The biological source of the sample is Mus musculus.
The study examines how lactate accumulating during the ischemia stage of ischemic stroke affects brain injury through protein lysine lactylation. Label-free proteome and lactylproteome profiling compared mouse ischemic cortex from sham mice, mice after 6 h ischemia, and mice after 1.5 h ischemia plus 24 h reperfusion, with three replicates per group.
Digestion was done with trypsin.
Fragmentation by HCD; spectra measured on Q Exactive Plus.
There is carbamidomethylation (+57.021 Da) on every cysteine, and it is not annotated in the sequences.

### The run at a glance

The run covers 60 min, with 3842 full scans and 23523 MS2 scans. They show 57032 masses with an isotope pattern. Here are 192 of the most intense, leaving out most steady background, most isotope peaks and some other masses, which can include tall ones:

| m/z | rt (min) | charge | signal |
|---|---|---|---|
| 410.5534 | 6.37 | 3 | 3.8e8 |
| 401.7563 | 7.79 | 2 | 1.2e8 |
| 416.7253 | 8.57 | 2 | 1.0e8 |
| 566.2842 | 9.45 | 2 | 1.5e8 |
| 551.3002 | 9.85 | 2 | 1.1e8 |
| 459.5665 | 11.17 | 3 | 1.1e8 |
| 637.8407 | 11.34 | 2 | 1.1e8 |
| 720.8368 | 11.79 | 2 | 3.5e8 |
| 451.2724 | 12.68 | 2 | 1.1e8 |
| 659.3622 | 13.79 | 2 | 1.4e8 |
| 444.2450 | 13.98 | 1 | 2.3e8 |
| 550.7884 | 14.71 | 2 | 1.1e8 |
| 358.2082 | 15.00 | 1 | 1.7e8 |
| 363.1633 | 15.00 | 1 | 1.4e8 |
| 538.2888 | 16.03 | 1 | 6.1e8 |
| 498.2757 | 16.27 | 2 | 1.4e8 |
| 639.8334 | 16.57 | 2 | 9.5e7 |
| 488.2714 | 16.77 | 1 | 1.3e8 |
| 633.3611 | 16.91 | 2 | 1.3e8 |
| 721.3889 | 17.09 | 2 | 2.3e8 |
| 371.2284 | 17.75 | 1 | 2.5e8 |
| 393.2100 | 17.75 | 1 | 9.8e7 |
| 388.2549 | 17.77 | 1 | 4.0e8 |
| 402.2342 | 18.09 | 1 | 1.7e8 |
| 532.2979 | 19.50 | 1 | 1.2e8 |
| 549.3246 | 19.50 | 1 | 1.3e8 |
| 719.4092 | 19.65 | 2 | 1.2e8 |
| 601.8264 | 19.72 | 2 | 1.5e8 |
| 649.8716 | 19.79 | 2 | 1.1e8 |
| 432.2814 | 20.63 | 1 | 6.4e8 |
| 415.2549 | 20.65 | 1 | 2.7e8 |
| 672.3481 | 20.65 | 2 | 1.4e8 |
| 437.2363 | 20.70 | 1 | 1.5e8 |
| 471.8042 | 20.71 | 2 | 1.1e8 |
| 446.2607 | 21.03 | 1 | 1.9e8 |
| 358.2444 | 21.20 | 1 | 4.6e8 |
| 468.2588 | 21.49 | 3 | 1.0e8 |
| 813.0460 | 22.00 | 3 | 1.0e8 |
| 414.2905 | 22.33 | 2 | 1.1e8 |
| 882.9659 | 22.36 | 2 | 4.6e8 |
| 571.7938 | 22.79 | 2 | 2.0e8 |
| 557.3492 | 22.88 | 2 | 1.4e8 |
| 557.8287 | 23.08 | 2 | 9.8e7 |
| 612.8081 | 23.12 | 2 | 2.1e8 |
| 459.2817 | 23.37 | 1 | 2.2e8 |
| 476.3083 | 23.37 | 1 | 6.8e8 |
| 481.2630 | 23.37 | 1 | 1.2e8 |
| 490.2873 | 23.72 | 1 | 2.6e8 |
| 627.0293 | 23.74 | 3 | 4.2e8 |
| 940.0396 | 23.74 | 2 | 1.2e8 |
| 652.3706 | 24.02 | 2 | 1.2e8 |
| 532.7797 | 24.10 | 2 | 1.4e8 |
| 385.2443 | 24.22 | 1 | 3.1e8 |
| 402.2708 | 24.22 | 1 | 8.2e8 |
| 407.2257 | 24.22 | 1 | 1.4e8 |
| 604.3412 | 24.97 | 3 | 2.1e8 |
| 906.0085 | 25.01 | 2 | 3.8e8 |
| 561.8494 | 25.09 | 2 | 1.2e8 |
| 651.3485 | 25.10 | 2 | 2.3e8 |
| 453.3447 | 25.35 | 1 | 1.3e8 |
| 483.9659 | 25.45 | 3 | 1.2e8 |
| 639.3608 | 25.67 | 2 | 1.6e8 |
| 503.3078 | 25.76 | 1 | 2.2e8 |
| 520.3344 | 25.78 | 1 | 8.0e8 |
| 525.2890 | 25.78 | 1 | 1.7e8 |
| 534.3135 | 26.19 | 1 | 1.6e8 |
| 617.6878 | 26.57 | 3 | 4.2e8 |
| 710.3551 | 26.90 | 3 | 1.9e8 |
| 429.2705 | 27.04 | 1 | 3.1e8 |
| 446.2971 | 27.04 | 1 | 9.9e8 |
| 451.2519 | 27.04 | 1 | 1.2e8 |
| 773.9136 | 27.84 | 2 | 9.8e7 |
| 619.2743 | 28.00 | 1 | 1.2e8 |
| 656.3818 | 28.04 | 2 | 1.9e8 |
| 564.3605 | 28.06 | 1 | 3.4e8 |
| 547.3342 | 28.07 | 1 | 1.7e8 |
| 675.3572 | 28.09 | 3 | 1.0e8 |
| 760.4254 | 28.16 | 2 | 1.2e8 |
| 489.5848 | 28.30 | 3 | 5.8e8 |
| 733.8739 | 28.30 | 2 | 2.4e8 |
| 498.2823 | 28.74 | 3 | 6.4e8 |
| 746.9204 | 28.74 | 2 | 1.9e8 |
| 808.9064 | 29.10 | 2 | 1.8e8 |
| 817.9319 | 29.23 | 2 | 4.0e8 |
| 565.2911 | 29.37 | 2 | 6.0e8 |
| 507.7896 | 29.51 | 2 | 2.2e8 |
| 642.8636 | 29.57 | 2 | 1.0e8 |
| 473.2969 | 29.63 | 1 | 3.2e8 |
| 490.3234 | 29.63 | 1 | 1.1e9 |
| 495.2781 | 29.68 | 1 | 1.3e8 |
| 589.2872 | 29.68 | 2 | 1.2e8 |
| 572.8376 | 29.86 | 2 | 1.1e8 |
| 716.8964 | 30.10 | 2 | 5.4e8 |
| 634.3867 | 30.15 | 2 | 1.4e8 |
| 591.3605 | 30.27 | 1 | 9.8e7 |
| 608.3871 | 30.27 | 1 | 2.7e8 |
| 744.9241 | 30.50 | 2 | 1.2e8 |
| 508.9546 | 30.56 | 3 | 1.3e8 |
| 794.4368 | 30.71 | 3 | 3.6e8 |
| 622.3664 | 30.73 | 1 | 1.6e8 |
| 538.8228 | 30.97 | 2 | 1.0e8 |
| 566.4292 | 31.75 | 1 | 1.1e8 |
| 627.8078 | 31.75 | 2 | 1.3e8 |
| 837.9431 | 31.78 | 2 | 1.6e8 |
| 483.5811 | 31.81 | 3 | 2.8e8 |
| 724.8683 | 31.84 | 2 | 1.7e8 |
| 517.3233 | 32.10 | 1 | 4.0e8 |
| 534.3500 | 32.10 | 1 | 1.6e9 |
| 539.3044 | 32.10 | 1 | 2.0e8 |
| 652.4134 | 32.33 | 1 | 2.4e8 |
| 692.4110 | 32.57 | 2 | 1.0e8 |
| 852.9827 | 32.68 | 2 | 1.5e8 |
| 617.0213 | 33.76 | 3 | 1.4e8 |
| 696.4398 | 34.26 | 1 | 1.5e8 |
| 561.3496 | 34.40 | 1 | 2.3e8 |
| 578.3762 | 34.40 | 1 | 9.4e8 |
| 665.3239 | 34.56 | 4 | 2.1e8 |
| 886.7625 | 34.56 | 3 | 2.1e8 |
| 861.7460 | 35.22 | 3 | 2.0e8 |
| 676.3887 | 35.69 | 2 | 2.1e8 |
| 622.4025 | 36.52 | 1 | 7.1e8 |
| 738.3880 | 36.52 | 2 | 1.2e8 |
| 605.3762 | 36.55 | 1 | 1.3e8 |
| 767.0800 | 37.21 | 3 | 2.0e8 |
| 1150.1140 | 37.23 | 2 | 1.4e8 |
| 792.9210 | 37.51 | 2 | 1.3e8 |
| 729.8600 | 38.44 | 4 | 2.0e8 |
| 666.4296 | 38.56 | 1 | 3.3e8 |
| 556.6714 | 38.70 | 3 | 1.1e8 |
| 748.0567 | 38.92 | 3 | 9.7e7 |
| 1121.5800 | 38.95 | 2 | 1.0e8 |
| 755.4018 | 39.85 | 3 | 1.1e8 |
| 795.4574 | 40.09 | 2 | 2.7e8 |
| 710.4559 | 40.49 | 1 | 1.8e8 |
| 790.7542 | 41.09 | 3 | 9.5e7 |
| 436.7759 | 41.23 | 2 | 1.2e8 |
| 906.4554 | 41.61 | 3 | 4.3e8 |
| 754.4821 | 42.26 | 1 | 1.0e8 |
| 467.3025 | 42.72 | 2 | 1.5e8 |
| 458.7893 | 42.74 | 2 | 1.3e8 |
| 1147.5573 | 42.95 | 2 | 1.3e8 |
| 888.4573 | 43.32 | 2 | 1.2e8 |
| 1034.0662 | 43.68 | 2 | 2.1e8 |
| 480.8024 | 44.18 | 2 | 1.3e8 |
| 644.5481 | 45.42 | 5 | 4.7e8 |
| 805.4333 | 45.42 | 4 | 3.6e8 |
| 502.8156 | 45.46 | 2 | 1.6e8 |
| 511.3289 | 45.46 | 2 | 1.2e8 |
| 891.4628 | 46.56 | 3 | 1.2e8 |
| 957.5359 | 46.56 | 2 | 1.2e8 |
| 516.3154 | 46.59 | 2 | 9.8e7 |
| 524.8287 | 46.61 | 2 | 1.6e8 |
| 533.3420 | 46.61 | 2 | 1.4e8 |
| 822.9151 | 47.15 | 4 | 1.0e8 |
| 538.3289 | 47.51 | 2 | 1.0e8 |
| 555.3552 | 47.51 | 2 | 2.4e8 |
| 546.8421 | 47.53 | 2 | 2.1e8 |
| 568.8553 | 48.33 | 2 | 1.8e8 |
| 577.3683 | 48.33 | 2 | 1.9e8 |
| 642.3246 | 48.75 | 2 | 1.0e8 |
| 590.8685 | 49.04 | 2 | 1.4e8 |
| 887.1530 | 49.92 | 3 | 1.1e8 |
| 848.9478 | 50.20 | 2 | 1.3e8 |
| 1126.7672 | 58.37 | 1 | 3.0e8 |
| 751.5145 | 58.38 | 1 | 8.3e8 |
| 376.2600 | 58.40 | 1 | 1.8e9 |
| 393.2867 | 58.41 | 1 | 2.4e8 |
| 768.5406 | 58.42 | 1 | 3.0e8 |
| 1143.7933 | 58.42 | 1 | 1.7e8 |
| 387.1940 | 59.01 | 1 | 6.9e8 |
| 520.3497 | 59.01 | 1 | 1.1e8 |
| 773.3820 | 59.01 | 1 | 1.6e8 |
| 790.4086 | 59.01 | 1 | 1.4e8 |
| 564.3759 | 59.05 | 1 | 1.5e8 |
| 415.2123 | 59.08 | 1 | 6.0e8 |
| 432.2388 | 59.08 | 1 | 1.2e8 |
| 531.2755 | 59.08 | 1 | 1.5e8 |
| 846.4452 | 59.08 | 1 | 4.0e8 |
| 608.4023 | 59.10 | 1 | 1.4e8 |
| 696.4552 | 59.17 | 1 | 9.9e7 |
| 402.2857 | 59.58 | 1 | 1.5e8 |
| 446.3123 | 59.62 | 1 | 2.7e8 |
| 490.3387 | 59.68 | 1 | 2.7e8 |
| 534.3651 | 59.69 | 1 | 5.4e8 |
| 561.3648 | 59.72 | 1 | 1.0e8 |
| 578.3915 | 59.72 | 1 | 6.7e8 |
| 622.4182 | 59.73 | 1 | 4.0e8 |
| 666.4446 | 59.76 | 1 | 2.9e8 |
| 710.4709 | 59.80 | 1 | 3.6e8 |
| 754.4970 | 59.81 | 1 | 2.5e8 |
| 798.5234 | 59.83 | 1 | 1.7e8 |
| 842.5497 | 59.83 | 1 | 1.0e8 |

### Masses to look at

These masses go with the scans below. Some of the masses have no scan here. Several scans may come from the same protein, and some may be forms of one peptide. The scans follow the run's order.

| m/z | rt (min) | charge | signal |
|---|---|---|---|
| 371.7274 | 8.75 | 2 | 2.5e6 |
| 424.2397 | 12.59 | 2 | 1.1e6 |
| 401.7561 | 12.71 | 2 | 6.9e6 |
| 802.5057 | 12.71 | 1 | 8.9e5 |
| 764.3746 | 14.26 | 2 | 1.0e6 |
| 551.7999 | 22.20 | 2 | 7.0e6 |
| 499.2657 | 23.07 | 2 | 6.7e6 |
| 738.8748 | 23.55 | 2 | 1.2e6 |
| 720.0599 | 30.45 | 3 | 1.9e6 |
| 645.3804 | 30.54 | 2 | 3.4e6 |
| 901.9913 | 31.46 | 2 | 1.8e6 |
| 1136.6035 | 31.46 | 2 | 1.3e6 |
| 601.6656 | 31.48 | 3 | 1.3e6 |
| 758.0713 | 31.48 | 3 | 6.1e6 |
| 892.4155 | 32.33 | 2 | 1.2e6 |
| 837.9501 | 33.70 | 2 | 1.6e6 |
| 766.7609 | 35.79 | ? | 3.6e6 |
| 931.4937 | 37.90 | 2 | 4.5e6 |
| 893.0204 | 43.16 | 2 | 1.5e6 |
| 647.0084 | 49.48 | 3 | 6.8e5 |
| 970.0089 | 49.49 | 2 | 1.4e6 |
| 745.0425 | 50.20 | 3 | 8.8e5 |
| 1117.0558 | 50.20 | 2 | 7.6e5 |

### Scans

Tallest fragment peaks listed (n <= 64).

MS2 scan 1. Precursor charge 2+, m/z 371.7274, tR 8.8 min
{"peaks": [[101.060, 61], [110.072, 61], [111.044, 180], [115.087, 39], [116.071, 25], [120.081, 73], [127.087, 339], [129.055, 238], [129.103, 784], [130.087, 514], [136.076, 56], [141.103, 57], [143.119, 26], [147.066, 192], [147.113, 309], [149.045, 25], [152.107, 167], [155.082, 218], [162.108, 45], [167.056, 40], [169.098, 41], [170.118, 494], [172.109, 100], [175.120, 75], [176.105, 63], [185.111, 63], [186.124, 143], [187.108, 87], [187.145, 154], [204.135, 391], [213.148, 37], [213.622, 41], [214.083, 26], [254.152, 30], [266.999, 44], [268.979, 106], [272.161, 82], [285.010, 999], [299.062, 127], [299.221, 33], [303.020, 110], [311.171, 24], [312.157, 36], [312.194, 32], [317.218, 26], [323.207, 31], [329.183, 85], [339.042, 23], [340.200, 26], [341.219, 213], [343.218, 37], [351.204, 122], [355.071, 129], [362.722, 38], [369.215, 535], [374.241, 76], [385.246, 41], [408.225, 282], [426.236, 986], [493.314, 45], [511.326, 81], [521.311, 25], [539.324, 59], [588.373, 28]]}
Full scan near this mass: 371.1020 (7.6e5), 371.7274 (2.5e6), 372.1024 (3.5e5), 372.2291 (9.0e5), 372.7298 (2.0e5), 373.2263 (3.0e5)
Fragment matches: 129.10 y1-H2O+, 130.09 y1-NH3+, 147.11 y1+, 186.12 y2-H2O+, 187.11 y2-NH3+, 204.14 y2+, 311.17 int(ITN-H2O), 312.19 b3+, 317.22 y3+, 329.18 int(ITN), 362.72 parent-H2O++, 408.23 b4-H2O+, 426.24 b4+, 511.33 a5+, 521.31 b5-H2O+, 539.32 b5+
Suggested sequence: PITNLGK
Probability correct: 0.60

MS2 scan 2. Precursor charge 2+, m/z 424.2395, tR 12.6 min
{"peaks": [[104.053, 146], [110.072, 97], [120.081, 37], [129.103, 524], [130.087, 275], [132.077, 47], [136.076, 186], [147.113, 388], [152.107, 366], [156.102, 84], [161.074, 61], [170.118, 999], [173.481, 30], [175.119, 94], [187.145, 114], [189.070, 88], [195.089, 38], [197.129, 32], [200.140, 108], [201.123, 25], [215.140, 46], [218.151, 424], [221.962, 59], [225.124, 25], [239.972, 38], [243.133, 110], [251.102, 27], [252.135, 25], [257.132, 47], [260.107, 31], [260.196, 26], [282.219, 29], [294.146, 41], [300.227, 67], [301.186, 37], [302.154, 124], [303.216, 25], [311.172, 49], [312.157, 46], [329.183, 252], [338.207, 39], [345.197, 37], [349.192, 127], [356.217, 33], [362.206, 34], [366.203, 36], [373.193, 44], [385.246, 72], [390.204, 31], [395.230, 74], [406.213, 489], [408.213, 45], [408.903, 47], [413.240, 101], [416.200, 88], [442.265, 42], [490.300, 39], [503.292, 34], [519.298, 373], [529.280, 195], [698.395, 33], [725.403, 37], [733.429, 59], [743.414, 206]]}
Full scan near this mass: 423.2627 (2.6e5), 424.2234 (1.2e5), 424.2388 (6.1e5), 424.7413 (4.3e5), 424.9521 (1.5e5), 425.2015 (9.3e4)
Fragment matches: 104.05 imm. M, 129.10 y1-H2O+, 130.09 y1-NH3+, 147.11 y1+, 200.14 y2-H2O+, 201.12 y2-NH3+, 218.15 y2+, 260.11 int(GMA), 301.19 a2+, 302.15 int(LGM), 311.17 b2-H2O+, 312.16 b2-NH3+, 329.18 b2+, 349.19 y3+, 373.19 int(LGMA), 385.25 int(K(+86.04)LG), 406.21 y4+, 442.27 b3+, 519.30 y5+, 733.43 y6+
Suggested sequence: NK(+86.04)LGMAK
Probability correct: 0.90
From: Neuronal cell adhesion molecule (Nrcam, Q810U4)

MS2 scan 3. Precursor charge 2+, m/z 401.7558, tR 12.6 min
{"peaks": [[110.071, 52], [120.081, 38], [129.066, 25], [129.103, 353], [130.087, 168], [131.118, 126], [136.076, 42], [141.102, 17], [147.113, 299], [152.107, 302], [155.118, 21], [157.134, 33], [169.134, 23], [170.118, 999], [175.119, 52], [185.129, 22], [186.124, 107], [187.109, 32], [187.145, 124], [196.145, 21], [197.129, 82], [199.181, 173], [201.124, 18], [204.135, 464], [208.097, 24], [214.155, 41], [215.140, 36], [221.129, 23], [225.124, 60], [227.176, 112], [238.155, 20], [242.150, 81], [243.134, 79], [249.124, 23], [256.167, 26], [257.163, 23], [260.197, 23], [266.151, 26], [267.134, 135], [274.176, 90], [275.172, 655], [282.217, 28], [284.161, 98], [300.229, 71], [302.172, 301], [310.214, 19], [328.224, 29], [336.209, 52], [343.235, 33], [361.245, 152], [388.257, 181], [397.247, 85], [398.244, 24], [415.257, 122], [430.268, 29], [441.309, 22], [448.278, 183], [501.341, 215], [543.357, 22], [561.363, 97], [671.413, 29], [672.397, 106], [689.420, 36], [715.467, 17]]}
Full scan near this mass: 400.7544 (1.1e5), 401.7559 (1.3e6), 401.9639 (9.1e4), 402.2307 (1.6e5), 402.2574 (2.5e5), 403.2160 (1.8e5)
Fragment matches: 129.10 y1-H2O+, 130.09 y1-NH3+, 147.11 y1+, 186.12 y2-H2O+, 187.11 y2-NH3+, 204.14 y2+, 242.15 int(IAG), 257.16 y3-H2O+, 274.18 a2+, 275.17 y3+, 284.16 b2-H2O+, 302.17 b2+, 388.26 y4+, 397.25 b3-H2O+, 415.26 b3+, 441.31 int(K(+86.04)LI), 501.34 y5+, 715.47 y6+
Suggested sequence: SK(+86.04)LIAGK
Probability correct: 0.90
From: Ubiquitin-like modifier-activating enzyme 1 (Uba1, Q02053) (or a close relative)

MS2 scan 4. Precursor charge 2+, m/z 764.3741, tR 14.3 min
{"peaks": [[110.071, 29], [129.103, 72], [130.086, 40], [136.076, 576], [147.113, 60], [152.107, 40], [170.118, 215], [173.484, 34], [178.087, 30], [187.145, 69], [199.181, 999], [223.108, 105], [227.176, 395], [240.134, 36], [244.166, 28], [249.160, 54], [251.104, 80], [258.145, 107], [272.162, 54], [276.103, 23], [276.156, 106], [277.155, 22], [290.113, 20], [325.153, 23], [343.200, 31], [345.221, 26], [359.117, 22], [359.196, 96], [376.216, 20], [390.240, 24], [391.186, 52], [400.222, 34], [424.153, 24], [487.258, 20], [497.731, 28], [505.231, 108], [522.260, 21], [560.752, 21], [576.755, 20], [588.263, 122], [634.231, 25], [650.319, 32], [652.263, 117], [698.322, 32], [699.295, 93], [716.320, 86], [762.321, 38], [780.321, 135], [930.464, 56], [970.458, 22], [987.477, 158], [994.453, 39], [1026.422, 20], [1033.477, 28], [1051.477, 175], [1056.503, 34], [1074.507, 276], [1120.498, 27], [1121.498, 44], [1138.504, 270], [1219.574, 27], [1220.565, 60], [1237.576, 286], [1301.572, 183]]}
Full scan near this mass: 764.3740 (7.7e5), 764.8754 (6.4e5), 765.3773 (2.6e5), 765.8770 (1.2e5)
Fragment matches: 129.10 y1-H2O+, 130.09 y1-NH3+, 136.08 imm. Y, 147.11 y1+, 199.18 a2+, 223.11 int(YS-CO), 227.18 b2+, 244.17 int(GK(+86.04)-CO), 249.16 int(IY-CO), 251.10 int(YS), 258.15 y2-H2O+, 272.16 int(GK(+86.04)), 276.10 int(QM(+15.99)), 276.16 y2+, 277.16 int(IY), 343.20 int(K(+86.04)Q), 359.20 int(SGK(+86.04)), 390.24 b3+, 391.19 y3+, 400.22 int(GK(+86.04)Q), 497.73 y7++, 505.23 y4+, 522.26 int(YSGK(+86.04)), 560.75 y9-H2O++, 588.26 y5-CH4SO+, 652.26 y5+, 716.32 y6-CH4SO+, 780.32 y6+, 987.48 y8-CH4SO+, 994.45 y7+, 1033.48 y8-H2O+, 1051.48 y8+, 1074.51 y9-CH4SO+, 1120.50 y9-H2O+, 1138.50 y9+, 1237.58 y10-CH4SO+, 1301.57 y10+
Suggested sequence: LIYSGK(+86.04)QM(+15.99)NDEK
Probability correct: 0.90
From: Ubiquitin-like protein NEDD8 (Nedd8, P29595)

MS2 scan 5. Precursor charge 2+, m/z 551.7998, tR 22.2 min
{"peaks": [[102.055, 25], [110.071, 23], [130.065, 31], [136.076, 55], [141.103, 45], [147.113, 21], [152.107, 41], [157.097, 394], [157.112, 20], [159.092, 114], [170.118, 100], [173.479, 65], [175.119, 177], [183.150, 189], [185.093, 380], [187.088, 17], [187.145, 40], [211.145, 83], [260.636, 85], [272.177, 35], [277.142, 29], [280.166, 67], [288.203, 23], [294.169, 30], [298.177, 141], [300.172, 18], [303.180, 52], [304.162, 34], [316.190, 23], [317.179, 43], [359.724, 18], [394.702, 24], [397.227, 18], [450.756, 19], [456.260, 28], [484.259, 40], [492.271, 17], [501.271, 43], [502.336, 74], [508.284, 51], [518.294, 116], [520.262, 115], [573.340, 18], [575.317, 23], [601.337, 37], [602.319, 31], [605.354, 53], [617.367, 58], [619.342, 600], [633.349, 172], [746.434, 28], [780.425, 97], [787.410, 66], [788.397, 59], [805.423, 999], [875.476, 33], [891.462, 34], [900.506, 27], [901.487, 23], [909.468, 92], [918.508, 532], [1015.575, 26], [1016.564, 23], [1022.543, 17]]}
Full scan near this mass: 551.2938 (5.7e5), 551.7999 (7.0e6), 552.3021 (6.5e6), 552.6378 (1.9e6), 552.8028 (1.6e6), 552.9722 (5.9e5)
Fragment matches: 102.06 imm. E, 157.10 a2+, 159.09 imm. W, 175.12 y1+, 183.15 int(PL-CO), 185.09 b2+, 211.15 int(PL), 272.18 int(LW-CO), 280.17 b3-H2O+, 298.18 b3+, 300.17 int(LW), 304.16 y2+, 316.19 int(TK(+86.04)), 394.70 y5-NH3++, 397.23 int(PLW), 450.76 y6-H2O++, 456.26 a4+, 484.26 b4+, 501.27 y3-NH3+, 508.28 y7++, 518.29 y3+, 601.34 y4-H2O+, 602.32 y4-NH3+, 619.34 y4+, 787.41 y5-H2O+, 788.40 y5-NH3+, 805.42 y5+, 901.49 y6-NH3+, 918.51 y6+
Suggested sequence: SPLWTK(+86.04)ER
Probability correct: 0.90
From: Neuronal cell adhesion molecule (Nrcam, Q810U4)

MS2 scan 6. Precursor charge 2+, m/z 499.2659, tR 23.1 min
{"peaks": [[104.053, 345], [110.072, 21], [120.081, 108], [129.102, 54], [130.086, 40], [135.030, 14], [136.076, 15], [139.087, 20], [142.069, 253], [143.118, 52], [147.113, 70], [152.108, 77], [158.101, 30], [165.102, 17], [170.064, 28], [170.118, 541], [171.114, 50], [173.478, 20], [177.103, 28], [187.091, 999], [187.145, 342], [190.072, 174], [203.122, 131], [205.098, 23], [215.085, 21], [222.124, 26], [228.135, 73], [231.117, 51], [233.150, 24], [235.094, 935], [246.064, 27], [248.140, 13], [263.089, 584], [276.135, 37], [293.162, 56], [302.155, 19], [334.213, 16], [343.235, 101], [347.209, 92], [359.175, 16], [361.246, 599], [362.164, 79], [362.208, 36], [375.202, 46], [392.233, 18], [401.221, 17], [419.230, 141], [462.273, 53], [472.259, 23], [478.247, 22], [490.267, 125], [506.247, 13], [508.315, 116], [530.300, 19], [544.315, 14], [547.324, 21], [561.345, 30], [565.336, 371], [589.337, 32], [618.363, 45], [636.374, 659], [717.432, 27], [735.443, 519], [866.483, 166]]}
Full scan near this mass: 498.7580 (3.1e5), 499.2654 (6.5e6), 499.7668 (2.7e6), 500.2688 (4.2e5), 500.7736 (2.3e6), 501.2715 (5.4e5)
Fragment matches: 104.05 imm. M, 120.08 imm. F, 129.10 y1-H2O+, 130.09 y1-NH3+, 143.12 int(VA-CO), 147.11 y1+, 171.11 int(VA), 177.10 int(GF-CO), 203.12 int(MV-CO), 205.10 int(GF), 228.14 int(VAG), 231.12 int(MV), 235.09 a2+, 263.09 b2+, 276.14 int(AGF), 302.16 int(MVA), 334.21 int(FK(+86.04)-CO), 343.24 y2-H2O+, 359.18 int(MVAG), 361.25 y2+, 362.21 int(FK(+86.04)), 375.20 int(VAGF), 419.23 int(GFK(+86.04)), 490.27 int(AGFK(+86.04)), 508.32 y3+, 547.32 y4-H2O+, 565.34 y4+, 636.37 y5+, 735.44 y6+, 866.48 y7+
Suggested sequence: MMVAGFK(+86.04)K
Probability correct: 0.90
From: Heterogeneous nuclear ribonucleoprotein U (Hnrnpu, Q8VEK3)

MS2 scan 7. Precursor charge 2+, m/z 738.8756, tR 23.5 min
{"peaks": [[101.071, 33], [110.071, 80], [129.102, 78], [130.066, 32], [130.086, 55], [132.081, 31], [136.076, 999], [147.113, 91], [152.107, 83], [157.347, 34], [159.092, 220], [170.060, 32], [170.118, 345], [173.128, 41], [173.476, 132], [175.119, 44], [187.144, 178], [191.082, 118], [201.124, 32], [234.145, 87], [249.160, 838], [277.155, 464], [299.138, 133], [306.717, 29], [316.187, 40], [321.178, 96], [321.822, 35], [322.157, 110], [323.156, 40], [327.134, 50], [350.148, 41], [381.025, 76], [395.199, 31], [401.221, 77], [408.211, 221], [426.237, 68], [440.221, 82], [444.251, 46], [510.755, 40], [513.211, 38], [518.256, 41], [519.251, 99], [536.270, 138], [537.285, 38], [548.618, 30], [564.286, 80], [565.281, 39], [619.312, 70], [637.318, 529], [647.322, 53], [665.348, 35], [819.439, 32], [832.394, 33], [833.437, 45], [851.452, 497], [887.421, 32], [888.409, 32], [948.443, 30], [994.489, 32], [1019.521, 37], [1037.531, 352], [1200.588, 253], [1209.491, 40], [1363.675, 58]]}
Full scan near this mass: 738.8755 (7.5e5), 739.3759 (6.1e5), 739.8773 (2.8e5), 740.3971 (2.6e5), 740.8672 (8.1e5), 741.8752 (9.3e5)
Fragment matches: 101.07 imm. Q, 129.10 y1-H2O+, 130.09 y1-NH3+, 136.08 imm. Y, 147.11 y1+, 159.09 imm. W, 234.15 y2+, 249.16 a2+, 277.16 b2+, 299.14 int(YY-CO), 316.19 int(K(+86.04)T), 321.18 y3+, 327.13 int(YY), 401.22 int(WK(+86.04)), 408.21 y4+, 440.22 b3+, 510.76 y8-NH3++, 518.26 y5-H2O+, 536.27 y5+, 564.29 int(YWK(+86.04)), 619.31 y6-H2O+, 637.32 y6+, 833.44 y7-H2O+, 851.45 y7+, 1019.52 y8-H2O+, 1037.53 y8+, 1200.59 y9+, 1363.68 y10+
Suggested sequence: IYYWK(+86.04)TQSSSK
Probability correct: 0.90
From: Neuronal cell adhesion molecule (Nrcam, Q810U4)

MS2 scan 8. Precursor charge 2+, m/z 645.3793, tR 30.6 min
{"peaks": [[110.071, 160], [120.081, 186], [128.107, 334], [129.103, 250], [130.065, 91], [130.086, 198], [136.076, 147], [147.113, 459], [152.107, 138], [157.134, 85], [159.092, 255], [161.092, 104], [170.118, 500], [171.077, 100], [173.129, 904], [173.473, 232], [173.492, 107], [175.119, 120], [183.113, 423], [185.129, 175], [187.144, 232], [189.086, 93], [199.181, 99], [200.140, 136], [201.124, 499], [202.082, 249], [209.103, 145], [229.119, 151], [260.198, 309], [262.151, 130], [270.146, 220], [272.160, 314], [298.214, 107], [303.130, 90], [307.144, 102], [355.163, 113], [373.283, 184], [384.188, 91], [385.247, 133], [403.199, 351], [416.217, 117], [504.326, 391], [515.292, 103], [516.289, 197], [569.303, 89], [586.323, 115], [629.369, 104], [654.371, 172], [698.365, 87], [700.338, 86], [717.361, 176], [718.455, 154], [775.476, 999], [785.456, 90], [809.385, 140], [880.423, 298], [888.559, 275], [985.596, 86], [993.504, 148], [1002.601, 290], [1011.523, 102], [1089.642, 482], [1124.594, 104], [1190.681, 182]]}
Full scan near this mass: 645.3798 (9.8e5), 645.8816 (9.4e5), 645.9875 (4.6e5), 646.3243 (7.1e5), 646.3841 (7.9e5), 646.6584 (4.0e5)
Fragment matches: 129.10 y1-H2O+, 130.09 y1-NH3+, 147.11 y1+, 161.09 int(TS-CO), 171.08 int(TS-H2O), 173.13 a2+, 183.11 b2-H2O+, 189.09 int(TS), 201.12 b2+, 202.08 int(SN), 260.20 y2+, 270.15 b3-H2O+, 272.16 int(GK(+86.04)), 303.13 int(TSN), 373.28 y3+, 384.19 b4-H2O+, 385.25 int(LGK(+86.04)), 403.20 int(GK(+86.04)M), 416.22 int(TSNL), 504.33 y4+, 515.29 b5+, 516.29 int(LGK(+86.04)M), 718.46 y5+, 775.48 y6+, 888.56 y7+, 1002.60 y8+, 1089.64 y9+, 1190.68 y10+
Suggested sequence: VTSNLGK(+86.04)MILK
Probability correct: 0.90
From: Dematin (Dmtn, Q9WV69)

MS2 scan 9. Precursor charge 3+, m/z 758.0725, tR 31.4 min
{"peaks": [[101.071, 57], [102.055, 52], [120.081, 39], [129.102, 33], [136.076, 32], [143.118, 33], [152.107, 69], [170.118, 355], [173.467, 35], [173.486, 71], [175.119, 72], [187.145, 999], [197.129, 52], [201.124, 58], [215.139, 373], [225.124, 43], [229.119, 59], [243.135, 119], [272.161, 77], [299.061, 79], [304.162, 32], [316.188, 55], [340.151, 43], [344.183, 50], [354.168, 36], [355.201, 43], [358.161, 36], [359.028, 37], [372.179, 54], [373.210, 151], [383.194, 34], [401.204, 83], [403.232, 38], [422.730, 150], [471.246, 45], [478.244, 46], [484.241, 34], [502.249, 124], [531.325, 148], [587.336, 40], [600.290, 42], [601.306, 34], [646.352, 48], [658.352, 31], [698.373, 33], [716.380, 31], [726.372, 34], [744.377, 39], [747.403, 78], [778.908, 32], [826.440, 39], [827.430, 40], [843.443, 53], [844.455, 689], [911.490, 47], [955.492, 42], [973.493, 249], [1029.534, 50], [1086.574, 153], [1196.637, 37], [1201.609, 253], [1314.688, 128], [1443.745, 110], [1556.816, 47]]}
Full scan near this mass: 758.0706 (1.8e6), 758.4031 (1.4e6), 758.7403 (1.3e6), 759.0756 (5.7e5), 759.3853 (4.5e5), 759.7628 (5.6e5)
Fragment matches: 102.06 imm. E, 175.12 y1+, 187.15 a2+, 197.13 b2-H2O+, 201.12 int(ID-CO), 215.14 b2+, 225.12 int(EI-H2O), 229.12 int(ID), 243.14 int(EI), 272.16 int(GK(+86.04)), 304.16 y2+, 316.19 b3+, 340.15 int(EID-H2O), 344.18 int(K(+86.04)E), 354.17 int(EIE-H2O), 355.20 b4-H2O+, 358.16 int(EID), 372.18 int(EIE), 373.21 b4+, 383.19 int(GK(+86.04)E-H2O), 401.20 int(GK(+86.04)E), 403.23 y3+, 422.73 y7++, 471.25 b8-NH3++, 478.24 y8-H2O++, 502.25 int(TGK(+86.04)E), 531.33 y4+, 587.34 b5+, 601.31 y10++, 646.35 y5+, 698.37 b6-H2O+, 716.38 b6+, 747.40 y6+, 778.91 y13++, 826.44 y7-H2O+, 827.43 y7-NH3+, 843.44 y14++, 844.46 y7+, 955.49 y8-H2O+, 973.49 y8+, 1029.53 y17++, 1086.57 y9+, 1201.61 y10+, 1314.69 y11+, 1443.75 y12+, 1556.82 y13+
Suggested sequence: TLTGK(+86.04)EIEIDIEPTDKVER
Probability correct: 0.90
From: Ubiquitin-like protein NEDD8 (Nedd8, P29595)

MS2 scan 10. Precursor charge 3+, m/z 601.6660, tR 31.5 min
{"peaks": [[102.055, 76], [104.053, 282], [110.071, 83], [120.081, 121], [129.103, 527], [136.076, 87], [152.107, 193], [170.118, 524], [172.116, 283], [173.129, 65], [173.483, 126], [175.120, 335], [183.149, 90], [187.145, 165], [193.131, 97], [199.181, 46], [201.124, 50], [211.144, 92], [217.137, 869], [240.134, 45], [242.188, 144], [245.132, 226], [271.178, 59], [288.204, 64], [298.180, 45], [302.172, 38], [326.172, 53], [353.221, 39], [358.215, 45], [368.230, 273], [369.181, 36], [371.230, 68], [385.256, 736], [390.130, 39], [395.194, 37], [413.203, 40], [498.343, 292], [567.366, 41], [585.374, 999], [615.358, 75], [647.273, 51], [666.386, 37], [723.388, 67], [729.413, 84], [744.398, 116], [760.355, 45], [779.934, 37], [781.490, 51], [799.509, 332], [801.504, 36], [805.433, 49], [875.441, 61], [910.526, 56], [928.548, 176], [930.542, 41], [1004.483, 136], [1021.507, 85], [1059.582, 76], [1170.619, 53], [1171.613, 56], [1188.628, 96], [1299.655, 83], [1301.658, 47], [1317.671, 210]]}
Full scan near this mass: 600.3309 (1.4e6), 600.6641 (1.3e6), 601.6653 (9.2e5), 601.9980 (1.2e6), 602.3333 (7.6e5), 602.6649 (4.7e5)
Fragment matches: 102.06 imm. E, 104.05 imm. M, 173.13 int(SL-CO), 175.12 y1+, 183.15 int(LP-CO), 193.13 y3++, 201.12 int(SL), 211.14 int(LP), 217.14 a2+, 242.19 int(LK), 245.13 b2+, 271.18 y2-NH3+, 288.20 y2+, 302.17 int(K(+86.04)S), 353.22 int(LKE-H2O), 358.22 b3+, 368.23 y3-NH3+, 371.23 int(LKE), 385.26 y3+, 498.34 y4+, 567.37 y5-H2O+, 585.37 y5+, 615.36 b5+, 723.39 y11++, 744.40 b6+, 779.93 y12++, 781.49 y6-H2O+, 799.51 y6+, 875.44 b7+, 910.53 y7-H2O+, 928.55 y7+, 1004.48 b8+, 1059.58 y8+, 1170.62 y9-H2O+, 1171.61 y9-NH3+, 1188.63 y9+, 1299.66 y10-H2O+, 1317.67 y10+
Suggested sequence: MILKEEMEK(+86.04)SLPIR
Probability correct: 0.90
From: Dematin (Dmtn, Q9WV69)

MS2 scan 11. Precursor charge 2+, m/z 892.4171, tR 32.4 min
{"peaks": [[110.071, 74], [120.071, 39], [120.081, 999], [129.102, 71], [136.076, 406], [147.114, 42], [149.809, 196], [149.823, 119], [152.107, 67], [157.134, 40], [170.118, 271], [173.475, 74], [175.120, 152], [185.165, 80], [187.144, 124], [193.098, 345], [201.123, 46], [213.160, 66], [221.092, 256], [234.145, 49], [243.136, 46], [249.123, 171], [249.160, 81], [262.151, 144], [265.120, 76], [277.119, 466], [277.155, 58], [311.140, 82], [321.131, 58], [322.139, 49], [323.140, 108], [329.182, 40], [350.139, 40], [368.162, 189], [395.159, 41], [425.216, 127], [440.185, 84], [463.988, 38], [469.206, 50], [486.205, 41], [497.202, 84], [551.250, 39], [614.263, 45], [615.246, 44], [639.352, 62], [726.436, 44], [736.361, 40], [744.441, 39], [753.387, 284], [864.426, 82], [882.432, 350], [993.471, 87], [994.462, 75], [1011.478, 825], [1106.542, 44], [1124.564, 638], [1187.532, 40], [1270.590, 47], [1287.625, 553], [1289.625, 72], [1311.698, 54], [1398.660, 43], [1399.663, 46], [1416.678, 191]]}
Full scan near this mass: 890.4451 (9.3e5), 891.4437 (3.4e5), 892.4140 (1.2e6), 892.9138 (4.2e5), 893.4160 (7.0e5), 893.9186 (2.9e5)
Fragment matches: 120.08 imm. F, 136.08 imm. Y, 175.12 y1+, 193.10 a2+, 221.09 b2+, 243.14 int(IE), 249.12 int(FE-CO), 249.16 int(YI-CO), 262.15 y2+, 277.12 int(FE), 277.16 int(YI), 311.14 int(YF), 329.18 int(NK(+86.04)), 368.16 b3+, 425.22 y3+, 440.19 int(YFE), 469.21 a4+, 497.20 b4+, 639.35 y4+, 736.36 y5-NH3+, 753.39 y5+, 864.43 y6-H2O+, 882.43 y6+, 993.47 y7-H2O+, 994.46 y7-NH3+, 1011.48 y7+, 1106.54 y8-H2O+, 1124.56 y8+, 1270.59 y9-NH3+, 1287.63 y9+, 1398.66 y10-H2O+, 1399.66 y10-NH3+, 1416.68 y10+
Suggested sequence: GYFEYIEENK(+86.04)YSR
Probability correct: 0.90
From: Heterogeneous nuclear ribonucleoprotein U (Hnrnpu, Q8VEK3)

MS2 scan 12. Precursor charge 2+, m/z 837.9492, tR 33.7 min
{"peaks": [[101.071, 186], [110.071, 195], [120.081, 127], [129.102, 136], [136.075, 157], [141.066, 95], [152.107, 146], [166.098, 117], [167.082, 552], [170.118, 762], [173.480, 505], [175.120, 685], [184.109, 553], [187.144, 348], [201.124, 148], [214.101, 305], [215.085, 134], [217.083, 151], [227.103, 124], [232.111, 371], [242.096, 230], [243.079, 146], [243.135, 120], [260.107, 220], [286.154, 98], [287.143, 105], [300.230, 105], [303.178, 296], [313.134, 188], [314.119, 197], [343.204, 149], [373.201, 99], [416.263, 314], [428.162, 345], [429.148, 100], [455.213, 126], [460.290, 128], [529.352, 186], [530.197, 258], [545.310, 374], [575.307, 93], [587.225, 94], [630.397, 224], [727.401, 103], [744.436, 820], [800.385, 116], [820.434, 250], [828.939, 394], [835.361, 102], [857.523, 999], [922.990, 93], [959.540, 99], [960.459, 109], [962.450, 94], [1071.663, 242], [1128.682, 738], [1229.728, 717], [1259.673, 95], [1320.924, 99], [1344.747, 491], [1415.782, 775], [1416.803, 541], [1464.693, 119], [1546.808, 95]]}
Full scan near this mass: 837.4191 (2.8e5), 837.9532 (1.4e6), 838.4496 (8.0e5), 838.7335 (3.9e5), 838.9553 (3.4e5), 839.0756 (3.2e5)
Fragment matches: 101.07 a1+, 175.12 y1+, 217.08 int(DT), 232.11 a2+, 242.10 b2-H2O+, 243.08 b2-NH3+, 260.11 b2+, 286.15 y2-NH3+, 303.18 y2+, 313.13 b3-H2O+, 314.12 b3-NH3+, 416.26 y3+, 428.16 b4-H2O+, 429.15 b4-NH3+, 529.35 y4+, 530.20 b5-NH3+, 630.40 y5+, 727.40 y6-NH3+, 744.44 y6+, 828.94 parent-H2O++, 857.52 y7+, 1071.66 y8+, 1128.68 y9+, 1229.73 y10+, 1344.75 y11+, 1415.78 y12+, 1546.81 y13+
Suggested sequence: QMADTGK(+86.04)LNTLLQR
Probability correct: 0.90
From: Heterogeneous nuclear ribonucleoprotein U (Hnrnpu, Q8VEK3)

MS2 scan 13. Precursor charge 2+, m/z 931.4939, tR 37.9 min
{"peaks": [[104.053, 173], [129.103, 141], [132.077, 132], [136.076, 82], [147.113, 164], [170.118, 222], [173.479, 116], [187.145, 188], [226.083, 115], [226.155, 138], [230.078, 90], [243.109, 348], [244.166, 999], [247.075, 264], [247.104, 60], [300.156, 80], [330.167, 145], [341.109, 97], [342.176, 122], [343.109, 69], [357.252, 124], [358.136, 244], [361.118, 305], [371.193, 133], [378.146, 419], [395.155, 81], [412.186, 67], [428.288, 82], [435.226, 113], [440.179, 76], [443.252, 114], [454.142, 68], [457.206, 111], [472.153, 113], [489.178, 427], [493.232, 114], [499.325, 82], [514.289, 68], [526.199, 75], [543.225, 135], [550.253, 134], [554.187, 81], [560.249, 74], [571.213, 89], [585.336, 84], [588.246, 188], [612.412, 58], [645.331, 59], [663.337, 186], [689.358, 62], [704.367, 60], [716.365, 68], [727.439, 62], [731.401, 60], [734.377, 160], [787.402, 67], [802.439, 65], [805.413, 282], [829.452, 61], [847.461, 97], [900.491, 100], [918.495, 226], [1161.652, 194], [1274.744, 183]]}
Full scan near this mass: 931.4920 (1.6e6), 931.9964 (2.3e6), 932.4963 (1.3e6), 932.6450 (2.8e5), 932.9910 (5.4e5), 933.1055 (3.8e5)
Fragment matches: 104.05 imm. M, 129.10 y1-H2O+, 136.08 imm. Y, 147.11 y1+, 226.16 y2-H2O+, 244.17 y2+, 247.08 b2+, 300.16 int(DLA), 342.18 int(NQV), 343.11 b3-H2O+, 357.25 y3+, 358.14 int(DNQ), 361.12 b3+, 371.19 int(DLAA), 428.29 y4+, 435.23 int(GYK(+86.04)), 443.25 int(K(+86.04)DL), 457.21 int(DNQV), 472.15 b4-NH3+, 489.18 b4+, 493.23 int(YK(+86.04)D), 499.33 y5+, 514.29 int(K(+86.04)DLA), 550.25 int(GYK(+86.04)D), 560.25 a5+, 588.25 b5+, 612.41 y6+, 727.44 y7+, 1161.65 y10+, 1274.74 y11+
Suggested sequence: MDNQVLGYK(+86.04)DLAAIPK
Probability correct: 0.90
From: Dematin (Dmtn, Q9WV69)

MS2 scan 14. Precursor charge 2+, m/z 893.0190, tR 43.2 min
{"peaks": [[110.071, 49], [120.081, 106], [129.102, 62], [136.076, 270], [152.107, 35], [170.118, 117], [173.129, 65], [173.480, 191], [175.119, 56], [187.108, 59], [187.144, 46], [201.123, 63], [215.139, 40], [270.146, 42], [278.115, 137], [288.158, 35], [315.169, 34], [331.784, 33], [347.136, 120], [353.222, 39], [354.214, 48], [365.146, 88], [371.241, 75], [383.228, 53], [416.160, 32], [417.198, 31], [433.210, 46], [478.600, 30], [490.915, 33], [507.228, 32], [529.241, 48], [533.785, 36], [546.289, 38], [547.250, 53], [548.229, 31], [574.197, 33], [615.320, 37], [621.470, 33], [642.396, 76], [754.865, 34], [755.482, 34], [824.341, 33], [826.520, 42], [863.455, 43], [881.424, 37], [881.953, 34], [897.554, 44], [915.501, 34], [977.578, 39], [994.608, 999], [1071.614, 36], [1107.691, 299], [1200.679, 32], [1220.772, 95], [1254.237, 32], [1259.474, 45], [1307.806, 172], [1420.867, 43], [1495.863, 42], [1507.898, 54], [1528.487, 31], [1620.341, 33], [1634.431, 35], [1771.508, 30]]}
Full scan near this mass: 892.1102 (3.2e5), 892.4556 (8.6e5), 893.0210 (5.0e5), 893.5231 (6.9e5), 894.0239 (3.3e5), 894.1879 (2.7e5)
Fragment matches: 136.08 imm. Y, 173.13 int(SL-CO), 175.12 y1+, 201.12 int(SL), 270.15 int(SLS-H2O), 278.12 b2+, 288.16 int(SLS), 315.17 int(NSL), 347.14 b3-H2O+, 353.22 int(LPAA), 354.21 y3-NH3+, 365.15 b3+, 371.24 y3+, 547.25 b5-H2O+, 548.23 b5-NH3+, 642.40 y5+, 755.48 y6+, 826.52 y7+, 897.55 y8+, 977.58 y9-NH3+, 994.61 y9+, 1107.69 y10+, 1200.68 b12+, 1220.77 y11+, 1307.81 y12+
Suggested sequence: YNSLSILPAALGK(+86.04)PVR
Probability correct: 0.90
From: Prostamide/prostaglandin F synthase (Prxl2b, Q9DB60)

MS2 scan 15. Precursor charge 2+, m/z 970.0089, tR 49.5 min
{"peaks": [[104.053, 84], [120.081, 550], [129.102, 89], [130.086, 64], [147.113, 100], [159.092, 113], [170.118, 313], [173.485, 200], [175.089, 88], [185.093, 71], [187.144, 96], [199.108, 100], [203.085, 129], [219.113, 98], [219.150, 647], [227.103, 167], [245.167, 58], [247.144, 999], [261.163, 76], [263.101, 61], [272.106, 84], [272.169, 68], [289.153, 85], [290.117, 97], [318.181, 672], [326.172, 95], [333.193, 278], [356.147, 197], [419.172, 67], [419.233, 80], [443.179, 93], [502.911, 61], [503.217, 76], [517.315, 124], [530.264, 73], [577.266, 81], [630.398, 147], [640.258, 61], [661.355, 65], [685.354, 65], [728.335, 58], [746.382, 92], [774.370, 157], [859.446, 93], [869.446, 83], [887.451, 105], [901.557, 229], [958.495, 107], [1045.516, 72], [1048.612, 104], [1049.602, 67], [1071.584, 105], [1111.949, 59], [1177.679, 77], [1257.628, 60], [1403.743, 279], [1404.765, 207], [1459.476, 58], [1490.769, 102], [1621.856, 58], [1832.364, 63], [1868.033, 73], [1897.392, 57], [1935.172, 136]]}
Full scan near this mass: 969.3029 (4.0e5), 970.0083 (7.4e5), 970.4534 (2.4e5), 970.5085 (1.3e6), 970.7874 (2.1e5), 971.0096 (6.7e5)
Fragment matches: 104.05 imm. M, 120.08 imm. F, 129.10 y1-H2O+, 130.09 y1-NH3+, 147.11 y1+, 159.09 imm. W, 175.09 int(AM-CO), 185.09 int(SP), 199.11 int(PE-CO), 203.09 int(AM), 219.11 int(FA), 219.15 a2+, 227.10 int(PE), 247.14 b2+, 272.11 int(AMS-H2O), 290.12 int(AMS), 318.18 b3+, 333.19 y2+, 356.15 int(PEE), 443.18 int(SPEE), 503.22 int(PEEF), 517.32 y4+, 630.40 y5+, 774.37 int(PEEFGK(+86.04)), 901.56 y7+, 1048.61 y8+, 1177.68 y9+, 1403.74 y11+, 1490.77 y12+, 1621.86 y13+
Suggested sequence: VFAMSPEEFGK(+86.04)LALWK
Probability correct: 0.90
From: Dematin (Dmtn, Q9WV69)

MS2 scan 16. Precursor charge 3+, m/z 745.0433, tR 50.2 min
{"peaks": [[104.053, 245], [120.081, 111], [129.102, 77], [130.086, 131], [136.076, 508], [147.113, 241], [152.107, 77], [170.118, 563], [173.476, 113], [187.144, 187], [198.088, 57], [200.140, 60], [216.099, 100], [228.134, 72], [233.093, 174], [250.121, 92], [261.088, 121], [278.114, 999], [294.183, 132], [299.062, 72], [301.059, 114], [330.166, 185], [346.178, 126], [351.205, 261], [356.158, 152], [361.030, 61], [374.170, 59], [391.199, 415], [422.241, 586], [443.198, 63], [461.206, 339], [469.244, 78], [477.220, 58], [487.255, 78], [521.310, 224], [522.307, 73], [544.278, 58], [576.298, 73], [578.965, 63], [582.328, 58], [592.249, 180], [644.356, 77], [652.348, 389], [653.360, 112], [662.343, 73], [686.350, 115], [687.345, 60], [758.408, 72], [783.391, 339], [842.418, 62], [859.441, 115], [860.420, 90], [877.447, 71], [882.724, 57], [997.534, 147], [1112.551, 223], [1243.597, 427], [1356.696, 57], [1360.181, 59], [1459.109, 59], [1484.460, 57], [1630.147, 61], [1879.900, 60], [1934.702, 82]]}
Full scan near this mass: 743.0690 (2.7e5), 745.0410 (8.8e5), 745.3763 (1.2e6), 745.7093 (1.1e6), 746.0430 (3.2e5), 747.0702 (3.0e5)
Fragment matches: 104.05 imm. M, 120.08 imm. F, 129.10 y1-H2O+, 130.09 y1-NH3+, 136.08 imm. Y, 147.11 y1+, 198.09 int(TN-H2O), 200.14 int(NI-CO), 216.10 int(TN), 228.13 int(NI), 250.12 a2+, 261.09 b2-NH3+, 278.11 b2+, 294.18 y2+, 330.17 int(DK(+86.04)), 346.18 int(K(+86.04)M), 351.21 y3+, 374.17 b3-NH3+, 391.20 b3+, 422.24 y4+, 461.21 int(MDK(+86.04)), 477.22 int(K(+86.04)MM), 487.26 b4-NH3+, 521.31 y5+, 544.28 b5-NH3+, 592.25 int(MDK(+86.04)M), 652.35 y6+, 783.39 y7+, 859.44 b8-H2O+, 860.42 b8-NH3+, 877.45 b8+, 997.53 y8+, 1112.55 y9+, 1243.60 y10+, 1356.70 y11+
Suggested sequence: YNILGTNTIMDK(+86.04)MMVAGFK
Probability correct: 0.90
From: Heterogeneous nuclear ribonucleoprotein U (Hnrnpu, Q8VEK3)

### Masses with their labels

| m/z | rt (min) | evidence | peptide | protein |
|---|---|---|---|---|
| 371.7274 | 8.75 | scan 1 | PITNLGK (uncertain) | - |
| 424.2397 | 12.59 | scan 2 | NK(+86.04)LGMAK | Nrcam |
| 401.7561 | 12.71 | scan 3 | SK(+86.04)LIAGK | Uba1 (or a close relative) |
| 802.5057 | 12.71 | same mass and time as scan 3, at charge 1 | SK(+86.04)LIAGK | Uba1 (or a close relative) |
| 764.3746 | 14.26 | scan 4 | LIYSGK(+86.04)QM(+15.99)NDEK | Nedd8 |
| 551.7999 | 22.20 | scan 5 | SPLWTK(+86.04)ER | Nrcam |
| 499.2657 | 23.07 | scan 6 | MMVAGFK(+86.04)K | Hnrnpu |
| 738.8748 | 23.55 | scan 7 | IYYWK(+86.04)TQSSSK | Nrcam |
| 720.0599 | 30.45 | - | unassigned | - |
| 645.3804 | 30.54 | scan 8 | VTSNLGK(+86.04)MILK | Dmtn |
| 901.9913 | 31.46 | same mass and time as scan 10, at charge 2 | MILKEEMEK(+86.04)SLPIR | Dmtn |
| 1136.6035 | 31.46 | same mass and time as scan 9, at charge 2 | TLTGK(+86.04)EIEIDIEPTDKVER | Nedd8 |
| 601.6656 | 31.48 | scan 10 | MILKEEMEK(+86.04)SLPIR | Dmtn |
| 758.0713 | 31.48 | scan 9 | TLTGK(+86.04)EIEIDIEPTDKVER | Nedd8 |
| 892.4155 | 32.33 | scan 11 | GYFEYIEENK(+86.04)YSR | Hnrnpu |
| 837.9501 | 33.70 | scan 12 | QMADTGK(+86.04)LNTLLQR | Hnrnpu |
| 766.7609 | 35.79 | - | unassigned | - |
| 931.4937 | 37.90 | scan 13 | MDNQVLGYK(+86.04)DLAAIPK | Dmtn |
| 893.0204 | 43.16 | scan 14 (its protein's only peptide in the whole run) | YNSLSILPAALGK(+86.04)PVR | Prxl2b (rests on one peptide) |
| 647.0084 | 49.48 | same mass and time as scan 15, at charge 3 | VFAMSPEEFGK(+86.04)LALWK | Dmtn |
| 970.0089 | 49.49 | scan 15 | VFAMSPEEFGK(+86.04)LALWK | Dmtn |
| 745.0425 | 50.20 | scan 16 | YNILGTNTIMDK(+86.04)MMVAGFK | Hnrnpu |
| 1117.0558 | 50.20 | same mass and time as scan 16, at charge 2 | YNILGTNTIMDK(+86.04)MMVAGFK | Hnrnpu |

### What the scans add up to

- Scans 2, 5 and 7: 3 peptides of Neuronal cell adhesion molecule (Nrcam, Q810U4). These scans cover residues 138-145, 523-529 and 877-887 of its 1256 residues.
- Scans 4 and 9: 2 peptides of Ubiquitin-like protein NEDD8 (Nedd8, P29595). These scans cover residues 7-25 and 43-54 of its 81 residues.
- Scans 6, 11, 12 and 16: 4 peptides of Heterogeneous nuclear ribonucleoprotein U (Hnrnpu, Q8VEK3). These scans cover residues 232-244 and 501-534 of its 800 residues.
- Scans 8, 10, 13 and 15: 4 peptides of Dematin (Dmtn, Q9WV69). These scans cover residues 34-49, 244-264 and 379-394 of its 405 residues.